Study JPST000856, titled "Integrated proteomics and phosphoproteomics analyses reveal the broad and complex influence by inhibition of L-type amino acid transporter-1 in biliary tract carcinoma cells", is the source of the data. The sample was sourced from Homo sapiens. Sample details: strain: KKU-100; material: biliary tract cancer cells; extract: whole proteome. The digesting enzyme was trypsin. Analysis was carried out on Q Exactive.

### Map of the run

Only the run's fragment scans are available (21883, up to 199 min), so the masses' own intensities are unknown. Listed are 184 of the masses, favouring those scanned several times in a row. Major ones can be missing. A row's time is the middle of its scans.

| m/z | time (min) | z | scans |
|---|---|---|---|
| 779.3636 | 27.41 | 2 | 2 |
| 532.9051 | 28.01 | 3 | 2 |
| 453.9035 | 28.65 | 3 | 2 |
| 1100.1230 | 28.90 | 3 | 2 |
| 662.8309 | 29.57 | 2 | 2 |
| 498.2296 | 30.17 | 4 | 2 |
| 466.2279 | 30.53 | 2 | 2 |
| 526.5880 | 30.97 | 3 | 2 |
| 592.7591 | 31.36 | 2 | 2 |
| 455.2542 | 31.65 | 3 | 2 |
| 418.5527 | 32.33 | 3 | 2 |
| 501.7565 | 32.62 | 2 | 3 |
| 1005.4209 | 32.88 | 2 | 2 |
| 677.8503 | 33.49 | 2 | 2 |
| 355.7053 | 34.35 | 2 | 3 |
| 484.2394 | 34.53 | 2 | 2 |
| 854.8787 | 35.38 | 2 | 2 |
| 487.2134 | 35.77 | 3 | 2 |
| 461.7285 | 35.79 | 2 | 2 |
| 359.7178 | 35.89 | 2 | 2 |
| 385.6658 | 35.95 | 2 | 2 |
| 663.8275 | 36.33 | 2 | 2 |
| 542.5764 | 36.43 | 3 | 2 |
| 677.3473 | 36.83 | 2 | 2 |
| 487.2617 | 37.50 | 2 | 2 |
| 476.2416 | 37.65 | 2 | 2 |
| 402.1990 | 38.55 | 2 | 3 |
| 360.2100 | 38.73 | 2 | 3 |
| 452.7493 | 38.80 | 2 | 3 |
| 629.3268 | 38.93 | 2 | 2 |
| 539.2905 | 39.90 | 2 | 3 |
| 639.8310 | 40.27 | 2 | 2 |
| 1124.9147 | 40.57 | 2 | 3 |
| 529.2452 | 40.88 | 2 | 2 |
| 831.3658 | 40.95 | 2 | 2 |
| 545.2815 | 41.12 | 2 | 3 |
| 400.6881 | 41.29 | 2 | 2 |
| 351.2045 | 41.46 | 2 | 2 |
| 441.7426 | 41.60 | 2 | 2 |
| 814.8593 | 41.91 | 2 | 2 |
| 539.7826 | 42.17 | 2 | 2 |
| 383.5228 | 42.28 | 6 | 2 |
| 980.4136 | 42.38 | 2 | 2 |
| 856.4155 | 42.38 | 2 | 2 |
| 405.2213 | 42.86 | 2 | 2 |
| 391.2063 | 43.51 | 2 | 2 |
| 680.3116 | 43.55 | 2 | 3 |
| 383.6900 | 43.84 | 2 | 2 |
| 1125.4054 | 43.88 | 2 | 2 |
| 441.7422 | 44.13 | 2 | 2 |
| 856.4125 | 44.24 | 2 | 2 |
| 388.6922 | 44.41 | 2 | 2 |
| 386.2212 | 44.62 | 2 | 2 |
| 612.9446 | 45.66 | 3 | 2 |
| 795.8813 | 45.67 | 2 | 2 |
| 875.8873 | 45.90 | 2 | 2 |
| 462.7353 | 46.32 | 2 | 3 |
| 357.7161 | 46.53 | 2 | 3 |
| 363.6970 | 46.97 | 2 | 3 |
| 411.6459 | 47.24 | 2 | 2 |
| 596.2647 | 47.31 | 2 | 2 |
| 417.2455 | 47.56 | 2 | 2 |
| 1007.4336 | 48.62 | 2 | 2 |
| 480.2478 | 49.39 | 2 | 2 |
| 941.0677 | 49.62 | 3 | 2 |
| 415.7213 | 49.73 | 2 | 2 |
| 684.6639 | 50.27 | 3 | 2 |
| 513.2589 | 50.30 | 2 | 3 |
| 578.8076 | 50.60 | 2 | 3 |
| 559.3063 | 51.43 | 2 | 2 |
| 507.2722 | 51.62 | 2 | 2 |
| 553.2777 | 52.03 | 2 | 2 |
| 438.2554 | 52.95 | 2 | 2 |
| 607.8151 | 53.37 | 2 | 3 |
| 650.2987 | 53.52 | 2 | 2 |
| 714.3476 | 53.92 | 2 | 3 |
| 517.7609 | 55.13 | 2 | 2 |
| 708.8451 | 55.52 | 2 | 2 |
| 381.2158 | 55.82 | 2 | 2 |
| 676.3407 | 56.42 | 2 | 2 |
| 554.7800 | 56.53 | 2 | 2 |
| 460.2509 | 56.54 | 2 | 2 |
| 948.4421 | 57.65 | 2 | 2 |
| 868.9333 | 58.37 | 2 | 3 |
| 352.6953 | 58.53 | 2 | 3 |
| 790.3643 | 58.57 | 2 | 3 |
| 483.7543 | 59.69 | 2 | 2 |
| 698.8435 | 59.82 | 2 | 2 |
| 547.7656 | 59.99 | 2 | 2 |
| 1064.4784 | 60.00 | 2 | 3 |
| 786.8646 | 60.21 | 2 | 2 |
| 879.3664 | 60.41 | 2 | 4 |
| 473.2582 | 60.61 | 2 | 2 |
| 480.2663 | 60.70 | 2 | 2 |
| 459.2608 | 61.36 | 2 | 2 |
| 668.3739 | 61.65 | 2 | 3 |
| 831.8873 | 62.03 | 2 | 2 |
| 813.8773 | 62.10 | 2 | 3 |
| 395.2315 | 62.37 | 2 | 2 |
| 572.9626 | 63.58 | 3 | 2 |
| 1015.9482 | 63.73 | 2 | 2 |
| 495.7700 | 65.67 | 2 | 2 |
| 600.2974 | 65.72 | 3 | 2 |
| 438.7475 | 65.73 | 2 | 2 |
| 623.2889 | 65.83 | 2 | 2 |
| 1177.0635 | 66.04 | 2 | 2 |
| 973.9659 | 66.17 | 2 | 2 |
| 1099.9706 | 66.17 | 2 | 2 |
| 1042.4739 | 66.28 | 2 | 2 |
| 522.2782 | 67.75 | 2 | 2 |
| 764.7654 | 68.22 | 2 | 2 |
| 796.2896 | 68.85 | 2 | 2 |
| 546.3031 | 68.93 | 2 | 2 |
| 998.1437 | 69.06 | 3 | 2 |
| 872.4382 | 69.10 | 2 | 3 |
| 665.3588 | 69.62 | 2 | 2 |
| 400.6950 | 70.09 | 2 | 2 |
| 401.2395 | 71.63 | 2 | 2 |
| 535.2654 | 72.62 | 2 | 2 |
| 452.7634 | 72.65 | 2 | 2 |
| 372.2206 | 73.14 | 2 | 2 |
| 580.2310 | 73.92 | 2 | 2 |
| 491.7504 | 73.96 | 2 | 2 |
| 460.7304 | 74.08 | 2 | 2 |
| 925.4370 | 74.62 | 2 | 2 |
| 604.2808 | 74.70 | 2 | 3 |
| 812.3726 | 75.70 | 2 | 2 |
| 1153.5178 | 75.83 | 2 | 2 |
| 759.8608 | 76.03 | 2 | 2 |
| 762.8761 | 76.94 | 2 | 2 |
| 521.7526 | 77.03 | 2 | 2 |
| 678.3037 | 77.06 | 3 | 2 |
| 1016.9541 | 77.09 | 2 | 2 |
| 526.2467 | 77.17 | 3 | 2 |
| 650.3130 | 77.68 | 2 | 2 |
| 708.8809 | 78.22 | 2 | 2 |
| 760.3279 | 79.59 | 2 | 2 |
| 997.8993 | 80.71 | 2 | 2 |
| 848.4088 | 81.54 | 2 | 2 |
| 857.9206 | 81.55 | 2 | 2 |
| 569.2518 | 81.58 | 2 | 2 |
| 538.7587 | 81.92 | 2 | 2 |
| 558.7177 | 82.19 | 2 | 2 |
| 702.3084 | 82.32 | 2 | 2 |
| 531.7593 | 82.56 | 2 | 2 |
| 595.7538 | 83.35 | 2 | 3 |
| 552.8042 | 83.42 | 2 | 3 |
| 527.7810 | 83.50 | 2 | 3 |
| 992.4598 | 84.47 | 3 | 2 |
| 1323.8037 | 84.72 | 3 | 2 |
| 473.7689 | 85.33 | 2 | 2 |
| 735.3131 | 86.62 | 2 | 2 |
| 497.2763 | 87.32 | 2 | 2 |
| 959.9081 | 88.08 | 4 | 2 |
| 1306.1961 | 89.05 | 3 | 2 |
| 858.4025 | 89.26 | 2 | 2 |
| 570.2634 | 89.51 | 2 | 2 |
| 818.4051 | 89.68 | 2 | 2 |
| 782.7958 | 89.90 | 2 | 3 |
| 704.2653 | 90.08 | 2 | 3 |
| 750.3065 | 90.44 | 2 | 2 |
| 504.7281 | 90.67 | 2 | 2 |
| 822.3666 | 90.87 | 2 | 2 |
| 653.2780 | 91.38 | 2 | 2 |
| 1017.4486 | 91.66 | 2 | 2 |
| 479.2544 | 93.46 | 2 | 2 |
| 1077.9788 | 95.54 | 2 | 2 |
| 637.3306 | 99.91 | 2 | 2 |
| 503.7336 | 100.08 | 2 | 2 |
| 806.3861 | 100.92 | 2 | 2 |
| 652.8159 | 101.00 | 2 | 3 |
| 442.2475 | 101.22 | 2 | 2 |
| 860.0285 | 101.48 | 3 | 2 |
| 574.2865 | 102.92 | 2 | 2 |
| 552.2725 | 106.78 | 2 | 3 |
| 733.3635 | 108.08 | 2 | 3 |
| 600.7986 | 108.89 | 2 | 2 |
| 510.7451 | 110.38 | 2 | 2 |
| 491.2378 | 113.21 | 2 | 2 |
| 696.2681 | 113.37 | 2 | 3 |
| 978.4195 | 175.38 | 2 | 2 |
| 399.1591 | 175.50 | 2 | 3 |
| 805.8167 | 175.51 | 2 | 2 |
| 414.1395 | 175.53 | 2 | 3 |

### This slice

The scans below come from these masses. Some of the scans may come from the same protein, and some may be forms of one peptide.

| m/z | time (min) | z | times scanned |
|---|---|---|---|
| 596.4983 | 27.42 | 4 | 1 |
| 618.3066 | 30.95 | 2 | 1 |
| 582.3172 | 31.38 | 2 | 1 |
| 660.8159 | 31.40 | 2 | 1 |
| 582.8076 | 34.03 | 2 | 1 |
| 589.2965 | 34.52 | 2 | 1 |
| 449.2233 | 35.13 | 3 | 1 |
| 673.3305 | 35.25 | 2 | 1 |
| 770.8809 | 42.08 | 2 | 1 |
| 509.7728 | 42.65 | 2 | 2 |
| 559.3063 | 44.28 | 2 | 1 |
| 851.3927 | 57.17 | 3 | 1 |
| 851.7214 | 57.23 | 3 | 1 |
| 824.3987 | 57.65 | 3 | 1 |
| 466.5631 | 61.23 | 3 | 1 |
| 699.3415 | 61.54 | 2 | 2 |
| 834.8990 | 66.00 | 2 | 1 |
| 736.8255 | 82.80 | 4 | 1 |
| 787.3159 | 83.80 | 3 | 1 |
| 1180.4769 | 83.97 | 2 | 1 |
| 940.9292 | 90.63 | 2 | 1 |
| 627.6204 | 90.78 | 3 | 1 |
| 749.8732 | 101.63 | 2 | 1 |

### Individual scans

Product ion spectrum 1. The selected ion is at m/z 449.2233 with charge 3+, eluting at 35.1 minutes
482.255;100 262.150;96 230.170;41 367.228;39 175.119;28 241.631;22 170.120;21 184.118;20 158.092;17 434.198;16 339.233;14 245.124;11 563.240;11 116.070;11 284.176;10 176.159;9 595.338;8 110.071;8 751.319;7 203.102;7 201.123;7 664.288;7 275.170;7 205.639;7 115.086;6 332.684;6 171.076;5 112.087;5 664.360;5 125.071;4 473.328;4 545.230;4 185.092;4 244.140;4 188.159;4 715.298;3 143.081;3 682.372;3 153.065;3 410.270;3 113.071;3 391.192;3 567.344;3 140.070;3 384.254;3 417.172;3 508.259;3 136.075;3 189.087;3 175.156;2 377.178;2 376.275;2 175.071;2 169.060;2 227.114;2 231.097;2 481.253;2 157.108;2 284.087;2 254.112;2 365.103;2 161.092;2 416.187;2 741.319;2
Proposed peptide: (+229.16)-HDLSTEGDSR
Confidence: very high
What each peak is:
- b2, 482.255
- y2, 262.150
- intact tag, 230.170
- b1, 367.228
- y1, 175.119
- b2²⁺, 241.631
- b1²⁺, 184.118
- y1-NH3, 158.092
- y4, 434.198
- a1, 339.233
- y2-NH3, 245.124
- y5, 563.240
- b3, 595.338
- H immonium, 110.071
- y7, 751.319
- internal-TE-CO, 203.102
- internal-LS, 201.123
- y6, 664.288
- b4-H2O²⁺, 332.684
- internal-ST-H2O, 171.076
- R-NH3 immonium, 112.087
- b4-H2O, 664.360
- y5-H2O, 545.230
- y2-H2O, 244.140
- b4, 682.372
- a3, 567.344
- y4-NH3, 417.172
- internal-ST, 189.087
- y3, 377.178
- internal-TE, 231.097
- y1-H2O, 157.108
- internal-ST-CO, 161.092
- y4-H2O, 416.187

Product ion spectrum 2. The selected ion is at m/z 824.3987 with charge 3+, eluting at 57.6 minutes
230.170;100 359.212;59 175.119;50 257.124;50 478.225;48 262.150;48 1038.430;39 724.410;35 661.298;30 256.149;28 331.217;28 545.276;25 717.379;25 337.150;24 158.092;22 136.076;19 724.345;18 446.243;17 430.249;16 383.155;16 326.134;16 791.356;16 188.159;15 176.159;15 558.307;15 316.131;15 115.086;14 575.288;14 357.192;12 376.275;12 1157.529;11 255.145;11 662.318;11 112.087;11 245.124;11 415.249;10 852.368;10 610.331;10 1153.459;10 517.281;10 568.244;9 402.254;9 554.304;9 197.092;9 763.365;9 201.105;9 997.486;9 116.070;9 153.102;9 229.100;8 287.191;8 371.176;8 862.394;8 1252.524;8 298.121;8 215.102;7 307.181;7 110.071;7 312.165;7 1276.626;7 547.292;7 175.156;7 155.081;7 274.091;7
Proposed peptide: (+229.16)-ESESEAK(+229.16)VDGETASDSESR
Confidence: very high
What each peak is:
- intact tag, 230.170
- b1, 359.212
- y1, 175.119
- y4, 478.225
- y2, 262.150
- y10, 1038.430
- a1, 331.217
- b9²⁺, 717.379
- y1-NH3, 158.092
- b2, 446.243
- b5, 791.356
- b3, 575.288
- b4, 662.318
- R-NH3 immonium, 112.087
- y2-NH3, 245.124
- y8, 852.368
- b7²⁺, 610.331
- y11, 1153.459
- a5, 763.365
- b15²⁺, 997.486
- b6, 862.394
- y12, 1252.524
- a3, 547.292

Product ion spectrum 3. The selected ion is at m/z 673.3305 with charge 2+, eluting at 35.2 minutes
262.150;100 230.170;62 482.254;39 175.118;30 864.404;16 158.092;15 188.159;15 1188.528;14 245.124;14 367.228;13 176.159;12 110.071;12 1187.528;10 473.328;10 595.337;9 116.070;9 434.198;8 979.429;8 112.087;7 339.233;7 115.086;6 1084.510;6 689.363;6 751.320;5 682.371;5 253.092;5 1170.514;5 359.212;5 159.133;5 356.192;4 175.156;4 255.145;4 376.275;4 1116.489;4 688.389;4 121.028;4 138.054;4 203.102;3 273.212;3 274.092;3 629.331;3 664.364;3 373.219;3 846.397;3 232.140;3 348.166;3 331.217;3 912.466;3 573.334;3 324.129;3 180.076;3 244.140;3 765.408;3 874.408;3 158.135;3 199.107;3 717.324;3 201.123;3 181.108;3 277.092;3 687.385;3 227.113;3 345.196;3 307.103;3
Same neutral mass as scan 1, in a different charge state and at about the same time. The peaks in common include scan 1's b1, b2, b3, b4, y1, y2, y4 and y7.
Proposed peptide: (+229.16)-HDLSTEGDSR
Confidence: very high
What each peak is:
- y2, 262.150
- intact tag, 230.170
- b2, 482.254
- y1, 175.118
- y8, 864.404
- y1-NH3, 158.092
- y2-NH3, 245.124
- b1, 367.228
- H immonium, 110.071
- b3, 595.337
- y4, 434.198
- y9, 979.429
- R-NH3 immonium, 112.087
- a1, 339.233
- b8, 1084.510
- y7, 751.320
- b4, 682.371
- b4-H2O, 664.364
- y8-H2O, 846.397
- b6, 912.466
- y2-H2O, 244.140
- b5-H2O, 765.408
- internal-LS, 201.123

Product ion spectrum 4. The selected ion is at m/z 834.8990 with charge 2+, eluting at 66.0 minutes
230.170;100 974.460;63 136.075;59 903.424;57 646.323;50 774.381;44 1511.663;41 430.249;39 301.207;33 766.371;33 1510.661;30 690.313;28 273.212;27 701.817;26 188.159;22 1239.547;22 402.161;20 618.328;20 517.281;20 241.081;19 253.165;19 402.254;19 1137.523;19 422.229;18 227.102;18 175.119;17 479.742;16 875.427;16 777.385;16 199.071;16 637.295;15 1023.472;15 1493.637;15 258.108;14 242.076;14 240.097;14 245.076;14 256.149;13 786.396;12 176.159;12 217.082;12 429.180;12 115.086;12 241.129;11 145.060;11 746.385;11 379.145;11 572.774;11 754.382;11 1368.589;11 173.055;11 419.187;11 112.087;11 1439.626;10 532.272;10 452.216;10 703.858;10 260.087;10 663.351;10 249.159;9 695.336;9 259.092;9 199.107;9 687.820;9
Proposed peptide: (+229.16)-AESEQEAYLRED
Confidence: very high
What each peak is:
- intact tag, 230.170
- b7, 974.460
- Y immonium, 136.075
- b6, 903.424
- b4, 646.323
- b5, 774.381
- b2, 430.249
- b1, 301.207
- y6, 766.371
- a1, 273.212
- y10, 1239.547
- y3-NH3, 402.161
- a4, 618.328
- b3, 517.281
- a2, 402.254
- b8, 1137.523
- a6, 875.427
- internal-ES-H2O, 199.071
- y8, 1023.472
- internal-EQ, 258.108
- internal-EQ-H2O, 240.097
- y2-H2O, 245.076
- internal-ES, 217.082
- a5, 746.385
- y11, 1368.589
- y3, 419.187
- R-NH3 immonium, 112.087
- y4, 532.272
- b10²⁺, 703.858
- y5, 695.336

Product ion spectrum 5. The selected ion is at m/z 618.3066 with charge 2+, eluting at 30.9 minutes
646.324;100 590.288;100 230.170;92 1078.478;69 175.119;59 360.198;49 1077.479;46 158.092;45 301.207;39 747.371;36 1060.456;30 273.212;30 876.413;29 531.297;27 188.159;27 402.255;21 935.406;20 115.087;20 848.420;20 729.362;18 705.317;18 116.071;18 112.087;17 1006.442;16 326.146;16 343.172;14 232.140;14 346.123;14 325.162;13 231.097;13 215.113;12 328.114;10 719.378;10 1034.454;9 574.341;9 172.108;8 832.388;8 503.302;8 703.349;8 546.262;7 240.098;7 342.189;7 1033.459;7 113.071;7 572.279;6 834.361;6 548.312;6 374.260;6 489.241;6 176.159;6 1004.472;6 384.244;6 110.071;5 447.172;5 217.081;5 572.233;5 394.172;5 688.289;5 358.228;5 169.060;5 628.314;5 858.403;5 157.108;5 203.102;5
Proposed peptide: (+229.16)-ATEDTEQGR
Confidence: very high
What each peak is:
- b4, 646.324
- y5, 590.288
- intact tag, 230.170
- y1, 175.119
- y3, 360.198
- y1-NH3, 158.092
- b1, 301.207
- b5, 747.371
- a1, 273.212
- b6, 876.413
- b3, 531.297
- b2, 402.255
- y8, 935.406
- a6, 848.420
- b5-H2O, 729.362
- y6, 705.317
- R-NH3 immonium, 112.087
- y3-NH3, 343.172
- y2, 232.140
- internal-TED, 346.123
- internal-TE, 231.097
- y2-NH3, 215.113
- internal-TED-H2O, 328.114
- a5, 719.378
- a3, 503.302
- y3-H2O, 342.189
- y5-H2O, 572.279
- y7, 834.361
- a2, 374.260
- y4, 489.241
- b7, 1004.472
- b2-H2O, 384.244
- internal-TEDT, 447.172
- internal-DT, 217.081
- y6-NH3, 688.289
- b4-H2O, 628.314
- b6-H2O, 858.403
- y1-H2O, 157.108
- internal-TE-CO, 203.102

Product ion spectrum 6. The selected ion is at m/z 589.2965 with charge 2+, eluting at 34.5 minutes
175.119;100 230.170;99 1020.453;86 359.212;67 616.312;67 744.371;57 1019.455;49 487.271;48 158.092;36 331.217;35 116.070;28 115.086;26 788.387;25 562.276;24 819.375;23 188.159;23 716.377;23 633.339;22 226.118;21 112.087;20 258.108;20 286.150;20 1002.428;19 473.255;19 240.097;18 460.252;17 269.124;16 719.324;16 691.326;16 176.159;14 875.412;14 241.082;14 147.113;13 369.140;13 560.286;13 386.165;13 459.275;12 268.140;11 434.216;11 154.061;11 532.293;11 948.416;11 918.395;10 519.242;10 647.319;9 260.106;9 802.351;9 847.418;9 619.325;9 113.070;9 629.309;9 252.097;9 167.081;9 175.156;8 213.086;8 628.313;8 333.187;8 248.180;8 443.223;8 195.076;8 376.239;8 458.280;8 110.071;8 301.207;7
Proposed peptide: (+229.16)-EQEQMQR
Confidence: very high
What each peak is:
- y1, 175.119
- intact tag, 230.170
- b1, 359.212
- b3, 616.312
- b4, 744.371
- b2, 487.271
- y1-NH3, 158.092
- a1, 331.217
- y4, 562.276
- y6, 819.375
- a4, 716.377
- R-NH3 immonium, 112.087
- y2-NH3, 286.150
- b5, 875.412
- internal-QEQ, 386.165
- a2, 459.275
- y3, 434.216
- y6-NH3, 802.351
- a5, 847.418
Further peaks fit a co-eluting peptide: (+229.16)-ENSSSQDPQTEGTR/3 at m/z 588.94, with y3 333.187, b2 473.255, b3 560.286, b4 647.319, y7 788.387

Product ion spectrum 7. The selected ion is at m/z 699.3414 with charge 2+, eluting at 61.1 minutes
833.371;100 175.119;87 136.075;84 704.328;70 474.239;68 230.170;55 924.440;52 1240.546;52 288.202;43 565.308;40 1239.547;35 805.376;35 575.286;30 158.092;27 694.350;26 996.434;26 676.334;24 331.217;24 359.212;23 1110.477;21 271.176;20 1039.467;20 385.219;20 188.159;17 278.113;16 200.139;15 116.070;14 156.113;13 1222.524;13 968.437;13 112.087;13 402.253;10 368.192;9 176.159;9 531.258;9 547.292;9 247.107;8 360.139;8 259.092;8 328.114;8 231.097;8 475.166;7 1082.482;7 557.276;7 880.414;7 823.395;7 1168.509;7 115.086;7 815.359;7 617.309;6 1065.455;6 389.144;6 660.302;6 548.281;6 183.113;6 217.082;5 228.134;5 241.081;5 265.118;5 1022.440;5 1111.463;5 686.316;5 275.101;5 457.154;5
Proposed peptide: (+229.16)-EDTEEYNLR
Confidence: very high
What each peak is:
- b5, 833.371
- y1, 175.119
- Y immonium, 136.075
- b4, 704.328
- b2, 474.239
- intact tag, 230.170
- y7, 924.440
- y2, 288.202
- y4, 565.308
- y6-H2O, 805.376
- b3, 575.286
- y1-NH3, 158.092
- y5, 694.350
- b6, 996.434
- y5-H2O, 676.334
- a1, 331.217
- b1, 359.212
- b7, 1110.477
- y2-NH3, 271.176
- y8, 1039.467
- y3-NH3, 385.219
- internal-YN, 278.113
- internal-NL-CO, 200.139
- a6, 968.437
- R-NH3 immonium, 112.087
- a3, 547.292
- internal-TEE, 360.139
- internal-EE, 259.092
- internal-TE, 231.097
- internal-DTEE, 475.166
- a7, 1082.482
- b3-H2O, 557.276
- y6, 823.395
- b5-H2O, 815.359
- y4-NH3, 548.281
- internal-DT, 217.082
- internal-NL, 228.134
- internal-EE-H2O, 241.081
- y8-NH3, 1022.440
- b4-H2O, 686.316

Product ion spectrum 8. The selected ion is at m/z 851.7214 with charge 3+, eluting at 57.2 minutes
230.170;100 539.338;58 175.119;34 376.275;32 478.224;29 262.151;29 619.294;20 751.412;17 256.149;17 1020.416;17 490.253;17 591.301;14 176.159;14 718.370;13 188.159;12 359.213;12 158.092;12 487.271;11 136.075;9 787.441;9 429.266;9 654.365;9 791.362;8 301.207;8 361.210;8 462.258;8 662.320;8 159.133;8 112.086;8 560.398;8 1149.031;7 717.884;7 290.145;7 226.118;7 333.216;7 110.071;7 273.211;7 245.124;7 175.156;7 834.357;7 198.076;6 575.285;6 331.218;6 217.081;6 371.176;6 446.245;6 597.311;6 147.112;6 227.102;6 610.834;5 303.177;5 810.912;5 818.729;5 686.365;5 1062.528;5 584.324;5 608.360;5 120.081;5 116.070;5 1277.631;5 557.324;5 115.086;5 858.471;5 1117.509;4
Proposed peptide: (+229.16)-ESESEAK(+229.16)VDGETAS(+79.97)DSESR with an M+2 precursor
Confidence: low
Other possibilities: (+229.16)-ESESEAK(+229.16)VDGET(+79.97)ASDSESR with an M+2 precursor [low]
Same sequence; the site is what is uncertain.
What each peak is, taking the likeliest candidate:
- intact tag, 230.170
- y1, 175.119
- y4, 478.224
- y2, 262.151
- y10-H3PO4, 1020.416
- b1, 359.213
- y1-NH3, 158.092
- b5, 791.362
- b4, 662.320
- R-NH3 immonium, 112.086
- y2-NH3, 245.124
- y8-H3PO4, 834.357
- b3, 575.285
- a1, 331.218
- b2, 446.245

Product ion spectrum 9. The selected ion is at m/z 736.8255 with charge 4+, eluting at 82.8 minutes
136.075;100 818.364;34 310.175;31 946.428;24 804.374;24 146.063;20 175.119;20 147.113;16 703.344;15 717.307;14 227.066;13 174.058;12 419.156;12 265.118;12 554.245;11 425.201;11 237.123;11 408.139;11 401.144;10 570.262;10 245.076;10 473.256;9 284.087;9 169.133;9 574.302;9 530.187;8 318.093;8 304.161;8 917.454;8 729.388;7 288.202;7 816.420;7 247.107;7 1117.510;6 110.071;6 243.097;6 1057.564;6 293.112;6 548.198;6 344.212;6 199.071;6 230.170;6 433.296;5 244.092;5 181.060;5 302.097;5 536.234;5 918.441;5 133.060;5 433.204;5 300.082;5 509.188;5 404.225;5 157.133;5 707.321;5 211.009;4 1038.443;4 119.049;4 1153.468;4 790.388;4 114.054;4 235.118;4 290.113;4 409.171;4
Proposed peptide: (+229.16)-NETEDQYALMEDEDDLPHHEER
Confidence: very high
What each peak is:
- Y immonium, 136.075
- b5, 818.364
- b6, 946.428
- y6, 804.374
- y1, 175.119
- b4, 703.344
- internal-ED-H2O, 227.066
- y4, 570.262
- internal-ED, 245.076
- b2, 473.256
- b3, 574.302
- y2, 304.161
- y7, 917.454
- H immonium, 110.071
- b1, 344.212
- intact tag, 230.170
- internal-DQ, 244.092
- a6, 918.441
- y3, 433.204
- y5, 707.321
- internal-PH, 235.118

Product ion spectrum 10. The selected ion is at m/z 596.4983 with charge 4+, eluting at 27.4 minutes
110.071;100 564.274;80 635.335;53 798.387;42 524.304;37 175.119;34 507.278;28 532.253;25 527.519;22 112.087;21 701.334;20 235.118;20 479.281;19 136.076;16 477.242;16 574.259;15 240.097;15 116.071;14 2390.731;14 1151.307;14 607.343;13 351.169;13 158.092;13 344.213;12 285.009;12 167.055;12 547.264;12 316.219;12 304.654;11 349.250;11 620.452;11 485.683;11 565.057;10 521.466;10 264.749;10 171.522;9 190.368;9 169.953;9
Proposed peptide: (+229.16)-NYQHS(+79.97)RS(+79.97)RS(+79.97)PHSSQSR
Confidence: high
What each peak is:
- H immonium, 110.071
- y5, 564.274
- b3, 635.335
- y7, 798.387
- y1, 175.119
- b2, 507.278
- R-NH3 immonium, 112.087
- y6, 701.334
- internal-PH, 235.118
- a2, 479.281
- Y immonium, 136.076
- y4, 477.242
- a3, 607.343
- y6²⁺, 351.169
- y1-NH3, 158.092
- b1, 344.213
- a1, 316.219

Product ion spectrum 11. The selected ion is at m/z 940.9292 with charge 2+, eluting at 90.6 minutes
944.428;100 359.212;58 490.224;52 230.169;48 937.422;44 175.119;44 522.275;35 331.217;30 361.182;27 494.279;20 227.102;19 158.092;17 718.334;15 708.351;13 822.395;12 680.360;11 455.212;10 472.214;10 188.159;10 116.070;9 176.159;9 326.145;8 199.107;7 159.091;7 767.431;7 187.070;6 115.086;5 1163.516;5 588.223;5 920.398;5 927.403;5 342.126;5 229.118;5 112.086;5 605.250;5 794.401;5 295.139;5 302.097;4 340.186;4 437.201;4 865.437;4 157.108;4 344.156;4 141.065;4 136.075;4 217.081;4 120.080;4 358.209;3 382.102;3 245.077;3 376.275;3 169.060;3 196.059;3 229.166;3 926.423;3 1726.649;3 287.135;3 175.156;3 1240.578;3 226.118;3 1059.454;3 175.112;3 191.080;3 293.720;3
Proposed peptide: (+229.16)-EYWNDPELDEGER
Confidence: very high
What each peak is:
- y8, 944.428
- b1, 359.212
- y4, 490.224
- intact tag, 230.169
- b5, 937.422
- y1, 175.119
- b2, 522.275
- a1, 331.217
- y3, 361.182
- a2, 494.279
- internal-PE, 227.102
- y1-NH3, 158.092
- y6, 718.334
- b3, 708.351
- b4, 822.395
- a3, 680.360
- internal-DPEL, 455.212
- y4-H2O, 472.214
- internal-PE-CO, 199.107
- W immonium, 159.091
- internal-EG, 187.070
- b7, 1163.516
- y5-NH3, 588.223
- b5-NH3, 920.398
- y8-NH3, 927.403
- internal-DPE, 342.126
- internal-LD, 229.118
- R-NH3 immonium, 112.086
- y5, 605.250
- a4, 794.401
- internal-DEG, 302.097
- internal-PEL, 340.186
- y1-H2O, 157.108
- y3-NH3, 344.156
- Y immonium, 136.075
- internal-DE-CO, 217.081
- internal-DE, 245.077
- internal-EG-H2O, 169.060
- y8-H2O, 926.423
- y2-NH3, 287.135
- y9, 1059.454

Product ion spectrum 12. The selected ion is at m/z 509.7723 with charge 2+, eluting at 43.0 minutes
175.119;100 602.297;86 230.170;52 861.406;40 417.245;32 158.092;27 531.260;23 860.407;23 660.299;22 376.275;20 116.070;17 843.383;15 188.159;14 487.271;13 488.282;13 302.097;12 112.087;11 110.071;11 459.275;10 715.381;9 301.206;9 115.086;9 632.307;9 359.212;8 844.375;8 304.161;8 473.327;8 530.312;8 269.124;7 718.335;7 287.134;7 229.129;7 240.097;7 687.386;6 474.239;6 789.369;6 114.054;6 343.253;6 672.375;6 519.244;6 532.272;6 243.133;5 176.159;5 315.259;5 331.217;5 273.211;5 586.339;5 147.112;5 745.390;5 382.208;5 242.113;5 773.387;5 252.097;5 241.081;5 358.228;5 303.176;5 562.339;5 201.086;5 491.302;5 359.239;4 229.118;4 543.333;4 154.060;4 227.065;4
Proposed peptide: (+229.16)-AGEDLER
Confidence: moderate
What each peak is:
- y1, 175.119
- b4, 602.297
- intact tag, 230.170
- y3, 417.245
- y1-NH3, 158.092
- b3, 487.271
- internal-GED, 302.097
- R-NH3 immonium, 112.087
- a3, 459.275
- b5, 715.381
- b1, 301.206
- y2, 304.161
- y6, 718.335
- y2-NH3, 287.134
- a5, 687.386
- y4, 532.272
- a1, 273.211
- b2, 358.228

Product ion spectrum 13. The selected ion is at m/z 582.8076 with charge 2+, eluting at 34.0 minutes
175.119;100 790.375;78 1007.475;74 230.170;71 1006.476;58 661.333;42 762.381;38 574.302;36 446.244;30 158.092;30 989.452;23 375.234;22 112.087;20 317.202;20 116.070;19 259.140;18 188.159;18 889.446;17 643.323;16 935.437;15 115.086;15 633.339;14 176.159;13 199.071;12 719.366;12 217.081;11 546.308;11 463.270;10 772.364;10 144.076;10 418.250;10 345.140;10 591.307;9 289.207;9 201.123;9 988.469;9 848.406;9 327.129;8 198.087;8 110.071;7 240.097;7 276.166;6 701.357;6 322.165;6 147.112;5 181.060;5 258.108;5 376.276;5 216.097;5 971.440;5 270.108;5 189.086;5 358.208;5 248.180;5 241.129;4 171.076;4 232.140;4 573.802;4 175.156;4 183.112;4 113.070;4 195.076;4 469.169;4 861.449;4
Proposed peptide: (+229.16)-SQ(+0.98)QSEVTR
Confidence: very high
What each peak is:
- y1, 175.119
- b5, 790.375
- intact tag, 230.170
- b4, 661.333
- a5, 762.381
- b3, 574.302
- b2, 446.244
- y1-NH3, 158.092
- y3, 375.234
- R-NH3 immonium, 112.087
- b1, 317.202
- y2-NH3, 259.140
- b6, 889.446
- b4-H2O, 643.323
- a4, 633.339
- internal-SE-H2O, 199.071
- y6, 719.366
- internal-SE, 217.081
- a3, 546.308
- b5-H2O, 772.364
- a2, 418.250
- internal-Q(+0.98)QS, 345.140
- y5, 591.307
- a1, 289.207
- internal-VT, 201.123
- y7, 848.406
- internal-Q(+0.98)QS-H2O, 327.129
- internal-QS-H2O, 198.087
- y2, 276.166
- y6-H2O, 701.357
- internal-Q(+0.98)Q, 258.108
- internal-QS, 216.097
- internal-SE-CO, 189.086
- y3-NH3, 358.208
- p-H2O²⁺, 573.802
- internal-VT-H2O, 183.112
- a6, 861.449

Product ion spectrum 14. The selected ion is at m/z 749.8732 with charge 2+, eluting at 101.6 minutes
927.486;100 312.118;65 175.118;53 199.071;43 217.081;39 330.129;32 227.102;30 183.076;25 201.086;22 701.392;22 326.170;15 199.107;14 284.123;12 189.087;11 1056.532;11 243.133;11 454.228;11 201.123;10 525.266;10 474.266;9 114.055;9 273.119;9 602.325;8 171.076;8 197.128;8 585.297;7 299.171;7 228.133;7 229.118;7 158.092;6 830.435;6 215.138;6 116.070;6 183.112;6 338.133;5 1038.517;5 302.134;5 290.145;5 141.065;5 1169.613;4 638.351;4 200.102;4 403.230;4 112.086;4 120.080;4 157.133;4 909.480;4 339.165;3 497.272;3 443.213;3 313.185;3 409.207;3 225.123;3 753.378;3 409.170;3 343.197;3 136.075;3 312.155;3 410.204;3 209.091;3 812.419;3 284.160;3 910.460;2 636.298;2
Proposed peptide: (+42.01)-ASELEPEVQAIDR
Confidence: very high
What each peak is:
- y8, 927.486
- b3-H2O, 312.118
- y1, 175.118
- internal-SE-H2O, 199.071
- internal-SE, 217.081
- b3, 330.129
- internal-EP, 227.102
- b2-H2O, 183.076
- b2, 201.086
- y6, 701.392
- internal-PEV, 326.170
- internal-EP-CO, 199.107
- internal-SE-CO, 189.087
- y9, 1056.532
- internal-EL, 243.133
- internal-PEVQ, 454.228
- internal-EV-CO, 201.123
- internal-PEVQA, 525.266
- y4, 474.266
- b1, 114.055
- y2-NH3, 273.119
- y5, 602.325
- y5-NH3, 585.297
- internal-VQA, 299.171
- internal-VQ, 228.133
- internal-EV, 229.118
- y1-NH3, 158.092
- y7, 830.435
- internal-EL-CO, 215.138
- y9-H2O, 1038.517
- a3, 302.134
- y2, 290.145
- y10, 1169.613
- internal-PEVQAI, 638.351
- internal-QA, 200.102
- y3, 403.230
- R-NH3 immonium, 112.086
- y8-H2O, 909.480
- b4, 443.213
- internal-QAI, 313.185
- internal-EL-H2O, 225.123
- internal-EP-H2O, 209.091
- y7-H2O, 812.419
- y8-NH3, 910.460

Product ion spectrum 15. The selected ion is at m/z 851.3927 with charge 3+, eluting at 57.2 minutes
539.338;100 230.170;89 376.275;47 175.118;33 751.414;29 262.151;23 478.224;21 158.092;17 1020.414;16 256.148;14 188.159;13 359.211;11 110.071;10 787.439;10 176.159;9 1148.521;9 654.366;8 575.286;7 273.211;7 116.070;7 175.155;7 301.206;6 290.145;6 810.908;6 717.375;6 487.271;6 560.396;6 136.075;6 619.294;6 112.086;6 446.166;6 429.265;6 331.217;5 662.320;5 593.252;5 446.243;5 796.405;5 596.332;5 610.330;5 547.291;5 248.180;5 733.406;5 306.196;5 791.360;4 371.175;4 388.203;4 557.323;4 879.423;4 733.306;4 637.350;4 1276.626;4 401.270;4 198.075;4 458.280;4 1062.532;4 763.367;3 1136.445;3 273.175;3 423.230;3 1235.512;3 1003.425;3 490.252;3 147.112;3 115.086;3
Proposed peptide: (+229.16)-ESESEAK(+229.16)VDGETAS(+79.97)DSESR with an M+1 precursor
Confidence: moderate
Other possibilities: (+229.16)-ESESEAK(+229.16)VDGET(+79.97)ASDSESR with an M+1 precursor [very low]
Same sequence; the site is what is uncertain.
What each peak is, taking the likeliest candidate:
- intact tag, 230.170
- y1, 175.118
- y2, 262.151
- y4, 478.224
- y1-NH3, 158.092
- y10-H3PO4, 1020.414
- b1, 359.211
- b3, 575.286
- b9²⁺, 717.375
- R-NH3 immonium, 112.086
- a1, 331.217
- b4, 662.320
- y5, 593.252
- b2, 446.243
- b7²⁺, 610.330
- a3, 547.291
- b5, 791.360
- y7-H3PO4, 733.306
- a5, 763.367

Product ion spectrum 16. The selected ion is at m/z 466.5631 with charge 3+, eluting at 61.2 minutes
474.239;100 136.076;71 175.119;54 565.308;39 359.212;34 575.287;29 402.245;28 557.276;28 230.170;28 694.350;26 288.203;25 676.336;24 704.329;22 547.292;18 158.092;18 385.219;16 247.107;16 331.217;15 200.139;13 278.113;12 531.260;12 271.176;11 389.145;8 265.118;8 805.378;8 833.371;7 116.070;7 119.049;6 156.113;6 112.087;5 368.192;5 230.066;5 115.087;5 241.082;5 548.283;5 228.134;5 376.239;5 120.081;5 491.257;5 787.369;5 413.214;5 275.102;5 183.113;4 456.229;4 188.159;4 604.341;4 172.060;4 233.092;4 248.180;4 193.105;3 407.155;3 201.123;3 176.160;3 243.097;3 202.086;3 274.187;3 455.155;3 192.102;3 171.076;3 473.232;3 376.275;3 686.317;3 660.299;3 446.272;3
Same neutral mass as scan 7, in a different charge state and at about the same time. Shared peaks include scan 7's b2, b3, b4, b5, y1, y2, y4 and y5.
Proposed peptide: (+229.16)-EDTEEYNLR
Confidence: very high
What each peak is:
- b2, 474.239
- Y immonium, 136.076
- y1, 175.119
- y4, 565.308
- b1, 359.212
- b3, 575.287
- y3, 402.245
- b3-H2O, 557.276
- intact tag, 230.170
- y5, 694.350
- y2, 288.203
- y5-H2O, 676.336
- b4, 704.329
- a3, 547.292
- y1-NH3, 158.092
- y3-NH3, 385.219
- a1, 331.217
- internal-NL-CO, 200.139
- internal-YN, 278.113
- y2-NH3, 271.176
- internal-EYN-H2O, 389.145
- y6-H2O, 805.378
- b5, 833.371
- R-NH3 immonium, 112.087
- y4-NH3, 548.283
- internal-NL, 228.134
- b2-H2O, 456.229
- internal-EYN, 407.155
- b4-H2O, 686.317

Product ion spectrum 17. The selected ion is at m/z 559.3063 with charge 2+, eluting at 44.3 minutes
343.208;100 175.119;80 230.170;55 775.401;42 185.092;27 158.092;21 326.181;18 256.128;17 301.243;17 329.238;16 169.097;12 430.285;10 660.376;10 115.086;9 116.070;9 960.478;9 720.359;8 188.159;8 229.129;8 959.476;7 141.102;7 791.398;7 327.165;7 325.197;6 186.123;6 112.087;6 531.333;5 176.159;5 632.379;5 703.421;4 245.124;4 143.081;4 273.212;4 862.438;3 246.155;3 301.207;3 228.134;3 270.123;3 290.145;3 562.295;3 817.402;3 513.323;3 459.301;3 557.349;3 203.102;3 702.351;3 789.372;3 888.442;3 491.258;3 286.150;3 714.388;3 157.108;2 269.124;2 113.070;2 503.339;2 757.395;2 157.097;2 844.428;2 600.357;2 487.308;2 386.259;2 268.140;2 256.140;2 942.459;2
Proposed peptide: (+229.16)-VTTEDPAR
Confidence: very high
What each peak is:
- y3, 343.208
- y1, 175.119
- intact tag, 230.170
- b5, 775.401
- internal-TT-H2O, 185.092
- y1-NH3, 158.092
- y3-NH3, 326.181
- a1, 301.243
- b1, 329.238
- internal-PA, 169.097
- b2, 430.285
- b4, 660.376
- y2-NH3, 229.129
- internal-PA-CO, 141.102
- y3-H2O, 325.197
- R-NH3 immonium, 112.087
- b3, 531.333
- a4, 632.379
- y2, 246.155
- b3-H2O, 513.323
- internal-TT, 203.102
- y7, 789.372
- y1-H2O, 157.108
- a3, 503.339
- b5-H2O, 757.395

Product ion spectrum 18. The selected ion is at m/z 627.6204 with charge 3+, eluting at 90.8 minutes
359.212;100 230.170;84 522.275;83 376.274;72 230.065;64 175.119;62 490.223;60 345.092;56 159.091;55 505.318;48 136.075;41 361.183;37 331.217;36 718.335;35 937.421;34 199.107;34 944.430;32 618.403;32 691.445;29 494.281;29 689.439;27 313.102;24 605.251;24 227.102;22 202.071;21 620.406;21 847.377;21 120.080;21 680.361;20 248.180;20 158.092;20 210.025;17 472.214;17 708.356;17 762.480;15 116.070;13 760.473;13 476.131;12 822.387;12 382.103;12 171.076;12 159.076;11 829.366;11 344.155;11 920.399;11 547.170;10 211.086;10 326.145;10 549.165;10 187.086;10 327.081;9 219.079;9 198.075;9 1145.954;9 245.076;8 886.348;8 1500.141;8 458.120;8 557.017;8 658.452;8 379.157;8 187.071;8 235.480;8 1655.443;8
The same neutral mass as scan 11, in a different charge state and at about the same time. Shared peaks include scan 11's b3, b5, y1, y3, y4, y5, y6 and y8.
Proposed peptide: (+229.16)-EYWNDPELDEGER
Confidence: very high
What each peak is:
- b1, 359.212
- intact tag, 230.170
- b2, 522.275
- y1, 175.119
- y4, 490.223
- W immonium, 159.091
- Y immonium, 136.075
- y3, 361.183
- a1, 331.217
- y6, 718.335
- b5, 937.421
- internal-PE-CO, 199.107
- y8, 944.430
- a2, 494.281
- y5, 605.251
- internal-PE, 227.102
- y7, 847.377
- a3, 680.361
- y1-NH3, 158.092
- y4-H2O, 472.214
- b3, 708.356
- internal-EG-CO, 159.076
- y7-H2O, 829.366
- y3-NH3, 344.155
- b5-NH3, 920.399
- internal-DE, 245.076
- internal-EG, 187.071

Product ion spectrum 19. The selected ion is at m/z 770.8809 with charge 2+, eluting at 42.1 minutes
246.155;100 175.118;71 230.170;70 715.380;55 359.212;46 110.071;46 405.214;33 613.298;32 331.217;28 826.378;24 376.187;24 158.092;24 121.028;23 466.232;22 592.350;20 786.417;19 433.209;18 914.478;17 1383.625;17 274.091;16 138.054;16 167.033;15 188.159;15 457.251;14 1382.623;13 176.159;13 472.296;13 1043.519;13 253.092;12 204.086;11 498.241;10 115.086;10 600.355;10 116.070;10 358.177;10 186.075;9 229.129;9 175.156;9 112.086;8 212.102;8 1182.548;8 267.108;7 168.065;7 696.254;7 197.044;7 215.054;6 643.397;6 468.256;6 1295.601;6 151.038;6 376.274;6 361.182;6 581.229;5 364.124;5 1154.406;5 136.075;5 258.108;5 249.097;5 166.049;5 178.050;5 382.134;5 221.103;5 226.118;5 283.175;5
Proposed peptide: (+229.16)-ELQDAQEHDAR
Confidence: very high
What each peak is:
- y2, 246.155
- y1, 175.118
- intact tag, 230.170
- b4, 715.380
- b1, 359.212
- H immonium, 110.071
- a1, 331.217
- y7, 826.378
- y1-NH3, 158.092
- b5, 786.417
- b6, 914.478
- b2, 472.296
- b7, 1043.519
- internal-HD, 253.092
- y4, 498.241
- b3, 600.355
- y2-NH3, 229.129
- R-NH3 immonium, 112.086
- y10, 1182.548
- internal-EH, 267.108
- b9, 1295.601
- y3, 361.182
- internal-EHD-H2O, 364.124
- internal-QE, 258.108
- internal-EH-H2O, 249.097
- internal-EHD, 382.134

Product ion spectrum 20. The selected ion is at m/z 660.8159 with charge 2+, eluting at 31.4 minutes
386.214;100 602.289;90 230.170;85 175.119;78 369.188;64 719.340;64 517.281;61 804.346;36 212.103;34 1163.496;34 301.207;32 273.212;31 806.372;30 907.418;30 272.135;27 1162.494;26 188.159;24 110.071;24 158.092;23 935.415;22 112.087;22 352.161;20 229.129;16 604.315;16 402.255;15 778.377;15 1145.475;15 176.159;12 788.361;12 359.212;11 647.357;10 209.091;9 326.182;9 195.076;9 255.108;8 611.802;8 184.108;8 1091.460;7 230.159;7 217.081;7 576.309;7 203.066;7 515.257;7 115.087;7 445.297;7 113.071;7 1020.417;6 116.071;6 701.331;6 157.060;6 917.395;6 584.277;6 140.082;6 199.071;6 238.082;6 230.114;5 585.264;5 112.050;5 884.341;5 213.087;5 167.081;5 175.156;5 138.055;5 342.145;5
Proposed peptide: (+229.16)-ATDSDSEPNR
Confidence: very high
What each peak is:
- y3, 386.214
- y5, 602.289
- intact tag, 230.170
- y1, 175.119
- y3-NH3, 369.188
- b5, 719.340
- b3, 517.281
- y7, 804.346
- internal-PN, 212.103
- b1, 301.207
- a1, 273.212
- b6, 806.372
- a7, 907.418
- y2-NH3, 272.135
- y1-NH3, 158.092
- b7, 935.415
- R-NH3 immonium, 112.087
- b4, 604.315
- b2, 402.255
- a6, 778.377
- b6-H2O, 788.361
- internal-PN-CO, 184.108
- internal-TD, 217.081
- internal-DS, 203.066
- y4, 515.257
- y9, 1020.417
- b5-H2O, 701.331
- y5-H2O, 584.277
- internal-TD-H2O, 199.071
- y5-NH3, 585.264

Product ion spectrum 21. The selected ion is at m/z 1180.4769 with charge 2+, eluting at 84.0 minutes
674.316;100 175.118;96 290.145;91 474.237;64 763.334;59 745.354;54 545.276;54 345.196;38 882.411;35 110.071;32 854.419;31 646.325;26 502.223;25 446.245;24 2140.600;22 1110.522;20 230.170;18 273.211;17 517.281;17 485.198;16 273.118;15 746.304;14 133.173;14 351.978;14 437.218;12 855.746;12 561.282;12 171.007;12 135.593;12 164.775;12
Proposed peptide: (+229.16)-DEAEAHIDY(+79.97)EDNFPDDR
Confidence: very high
What each peak is:
- b4, 674.316
- y1, 175.118
- y2, 290.145
- b2, 474.237
- y6, 763.334
- b5, 745.354
- b3, 545.276
- b1, 345.196
- b6, 882.411
- H immonium, 110.071
- a6, 854.419
- a4, 646.325
- y4, 502.223
- a2, 446.245
- b8, 1110.522
- intact tag, 230.170
- a3, 517.281
- y4-NH3, 485.198
- y2-NH3, 273.118
- y6-NH3, 746.304

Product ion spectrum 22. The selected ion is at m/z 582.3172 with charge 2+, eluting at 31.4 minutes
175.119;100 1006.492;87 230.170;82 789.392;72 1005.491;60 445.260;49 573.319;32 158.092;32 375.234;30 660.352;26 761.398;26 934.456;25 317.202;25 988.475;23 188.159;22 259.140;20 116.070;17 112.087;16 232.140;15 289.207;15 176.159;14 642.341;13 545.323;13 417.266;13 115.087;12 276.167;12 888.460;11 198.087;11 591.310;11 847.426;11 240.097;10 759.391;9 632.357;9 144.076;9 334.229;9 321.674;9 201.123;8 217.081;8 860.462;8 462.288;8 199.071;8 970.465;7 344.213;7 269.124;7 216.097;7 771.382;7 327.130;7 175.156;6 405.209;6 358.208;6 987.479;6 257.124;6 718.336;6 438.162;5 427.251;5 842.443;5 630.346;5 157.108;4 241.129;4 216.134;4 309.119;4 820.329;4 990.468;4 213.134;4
Relative to scan 13, this peptide measures about 0.98 Da lighter. The peaks in common include scan 13's b1, y1, y2, y3 and y5. Shifted by that mass: scan 13's b2 to 445.260, b3 to 573.319, b4 to 660.352, b5 to 789.392, b6 to 888.460.
Proposed peptide: (+229.16)-SQQSEVTR
Confidence: very high
What each peak is:
- y1, 175.119
- intact tag, 230.170
- b5, 789.392
- b2, 445.260
- b3, 573.319
- y1-NH3, 158.092
- y3, 375.234
- b4, 660.352
- a5, 761.398
- b1, 317.202
- y2-NH3, 259.140
- R-NH3 immonium, 112.087
- a1, 289.207
- b4-H2O, 642.341
- a3, 545.323
- a2, 417.266
- y2, 276.167
- b6, 888.460
- internal-QS-H2O, 198.087
- y5, 591.310
- y7, 847.426
- a4, 632.357
- internal-VT, 201.123
- internal-SE, 217.081
- a6, 860.462
- internal-SE-H2O, 199.071
- internal-QS, 216.097
- b5-H2O, 771.382
- y3-NH3, 358.208
- internal-QQ, 257.124
- b2-H2O, 427.251
- y1-H2O, 157.108

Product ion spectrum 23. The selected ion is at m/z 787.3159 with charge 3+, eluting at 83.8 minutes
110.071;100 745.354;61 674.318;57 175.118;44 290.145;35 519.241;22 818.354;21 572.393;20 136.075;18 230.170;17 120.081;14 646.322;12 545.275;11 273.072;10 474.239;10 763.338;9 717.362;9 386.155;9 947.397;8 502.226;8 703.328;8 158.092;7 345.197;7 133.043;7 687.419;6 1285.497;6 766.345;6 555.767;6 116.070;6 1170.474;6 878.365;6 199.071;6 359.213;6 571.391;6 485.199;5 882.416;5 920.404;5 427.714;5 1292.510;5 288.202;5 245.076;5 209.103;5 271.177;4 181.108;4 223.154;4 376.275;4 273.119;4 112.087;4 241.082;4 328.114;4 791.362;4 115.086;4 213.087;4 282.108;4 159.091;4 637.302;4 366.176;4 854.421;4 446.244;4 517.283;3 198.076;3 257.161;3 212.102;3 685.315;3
Same neutral mass as scan 21, in a different charge state and at about the same time. The peaks in common include that scan's b3, b4, b5, b6, y1, y2, y4 and y6.
Proposed peptide: (+229.16)-DEAEAHIDY(+79.97)EDNFPDDR
Confidence: high
What each peak is:
- H immonium, 110.071
- b5, 745.354
- b4, 674.318
- y1, 175.118
- y2, 290.145
- Y immonium, 136.075
- intact tag, 230.170
- F immonium, 120.081
- a4, 646.322
- b3, 545.275
- b2, 474.239
- y6, 763.338
- a5, 717.362
- y4, 502.226
- y1-NH3, 158.092
- b1, 345.197
- b8²⁺, 555.767
- y7, 878.365
- y4-NH3, 485.199
- b6, 882.416
- internal-ED, 245.076
- internal-AH, 209.103
- internal-AH-CO, 181.108
- y2-NH3, 273.119
- R-NH3 immonium, 112.087
- internal-PDD, 328.114
- internal-PD, 213.087
- internal-HID, 366.176
- a6, 854.421
- a2, 446.244
- a3, 517.283

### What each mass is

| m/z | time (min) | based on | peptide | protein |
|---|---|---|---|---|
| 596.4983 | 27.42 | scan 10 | (+229.16)-NYQHS(+79.97)RS(+79.97)RS(+79.97)PHSSQSR | SPEN |
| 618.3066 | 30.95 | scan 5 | (+229.16)-ATEDTEQGR | AHNAK2 |
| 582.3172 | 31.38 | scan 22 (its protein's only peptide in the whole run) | (+229.16)-SQQSEVTR | SH3BGRL3 (rests on one peptide) |
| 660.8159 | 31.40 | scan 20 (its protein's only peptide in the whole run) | (+229.16)-ATDSDSEPNR | FAT1 (rests on one peptide) |
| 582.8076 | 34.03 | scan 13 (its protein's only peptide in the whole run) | (+229.16)-SQ(+0.98)QSEVTR | SH3BGRL3 (rests on one peptide) |
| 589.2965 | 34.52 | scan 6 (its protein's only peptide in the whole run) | (+229.16)-EQEQMQR | PPP1R9A (rests on one peptide) |
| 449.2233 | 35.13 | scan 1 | (+229.16)-HDLSTEGDSR | AHNAK2 |
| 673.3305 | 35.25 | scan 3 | (+229.16)-HDLSTEGDSR | AHNAK2 |
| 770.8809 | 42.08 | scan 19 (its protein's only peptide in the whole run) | (+229.16)-ELQDAQEHDAR | PTPN23 (rests on one peptide) |
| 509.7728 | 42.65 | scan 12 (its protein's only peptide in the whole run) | (+229.16)-AGEDLER (uncertain) | C19orf25, if the peptide is right (rests on one peptide) |
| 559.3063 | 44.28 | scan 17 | (+229.16)-VTTEDPAR | PC |
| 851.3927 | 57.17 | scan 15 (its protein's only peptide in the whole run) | (+229.16)-ESESEAK(+229.16)VDGETAS(+79.97)DSESR with an M+1 precursor (site uncertain) | CDS2 (rests on one peptide) |
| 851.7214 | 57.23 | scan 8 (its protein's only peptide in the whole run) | (+229.16)-ESESEAK(+229.16)VDGETAS(+79.97)DSESR with an M+2 precursor (site uncertain) | CDS2 (rests on one peptide) |
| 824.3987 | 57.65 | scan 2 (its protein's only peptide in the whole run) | (+229.16)-ESESEAK(+229.16)VDGETASDSESR | CDS2 (rests on one peptide) |
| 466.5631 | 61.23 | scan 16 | (+229.16)-EDTEEYNLR | HNRNPA3 |
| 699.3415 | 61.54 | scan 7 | (+229.16)-EDTEEYNLR | HNRNPA3 |
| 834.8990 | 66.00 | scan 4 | (+229.16)-AESEQEAYLRED | DIABLO |
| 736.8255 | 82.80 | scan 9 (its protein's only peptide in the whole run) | (+229.16)-NETEDQYALMEDEDDLPHHEER | PIK3R2 (rests on one peptide) |
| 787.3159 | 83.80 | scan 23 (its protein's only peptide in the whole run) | (+229.16)-DEAEAHIDY(+79.97)EDNFPDDR | SUSD5 (rests on one peptide) |
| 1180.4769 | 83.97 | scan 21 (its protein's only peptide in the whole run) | (+229.16)-DEAEAHIDY(+79.97)EDNFPDDR | SUSD5 (rests on one peptide) |
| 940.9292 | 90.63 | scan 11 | (+229.16)-EYWNDPELDEGER | KRI1 |
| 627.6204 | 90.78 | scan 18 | (+229.16)-EYWNDPELDEGER | KRI1 |
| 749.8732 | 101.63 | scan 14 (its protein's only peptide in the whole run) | (+42.01)-ASELEPEVQAIDR | UBR2 (rests on one peptide) |

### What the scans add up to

- Scans 1, 3 and 5: 2 peptides of Protein AHNAK2 (AHNAK2, Q8IVF2). These scans cover residues 605-613 and 5125-5134 of its 5795 residues.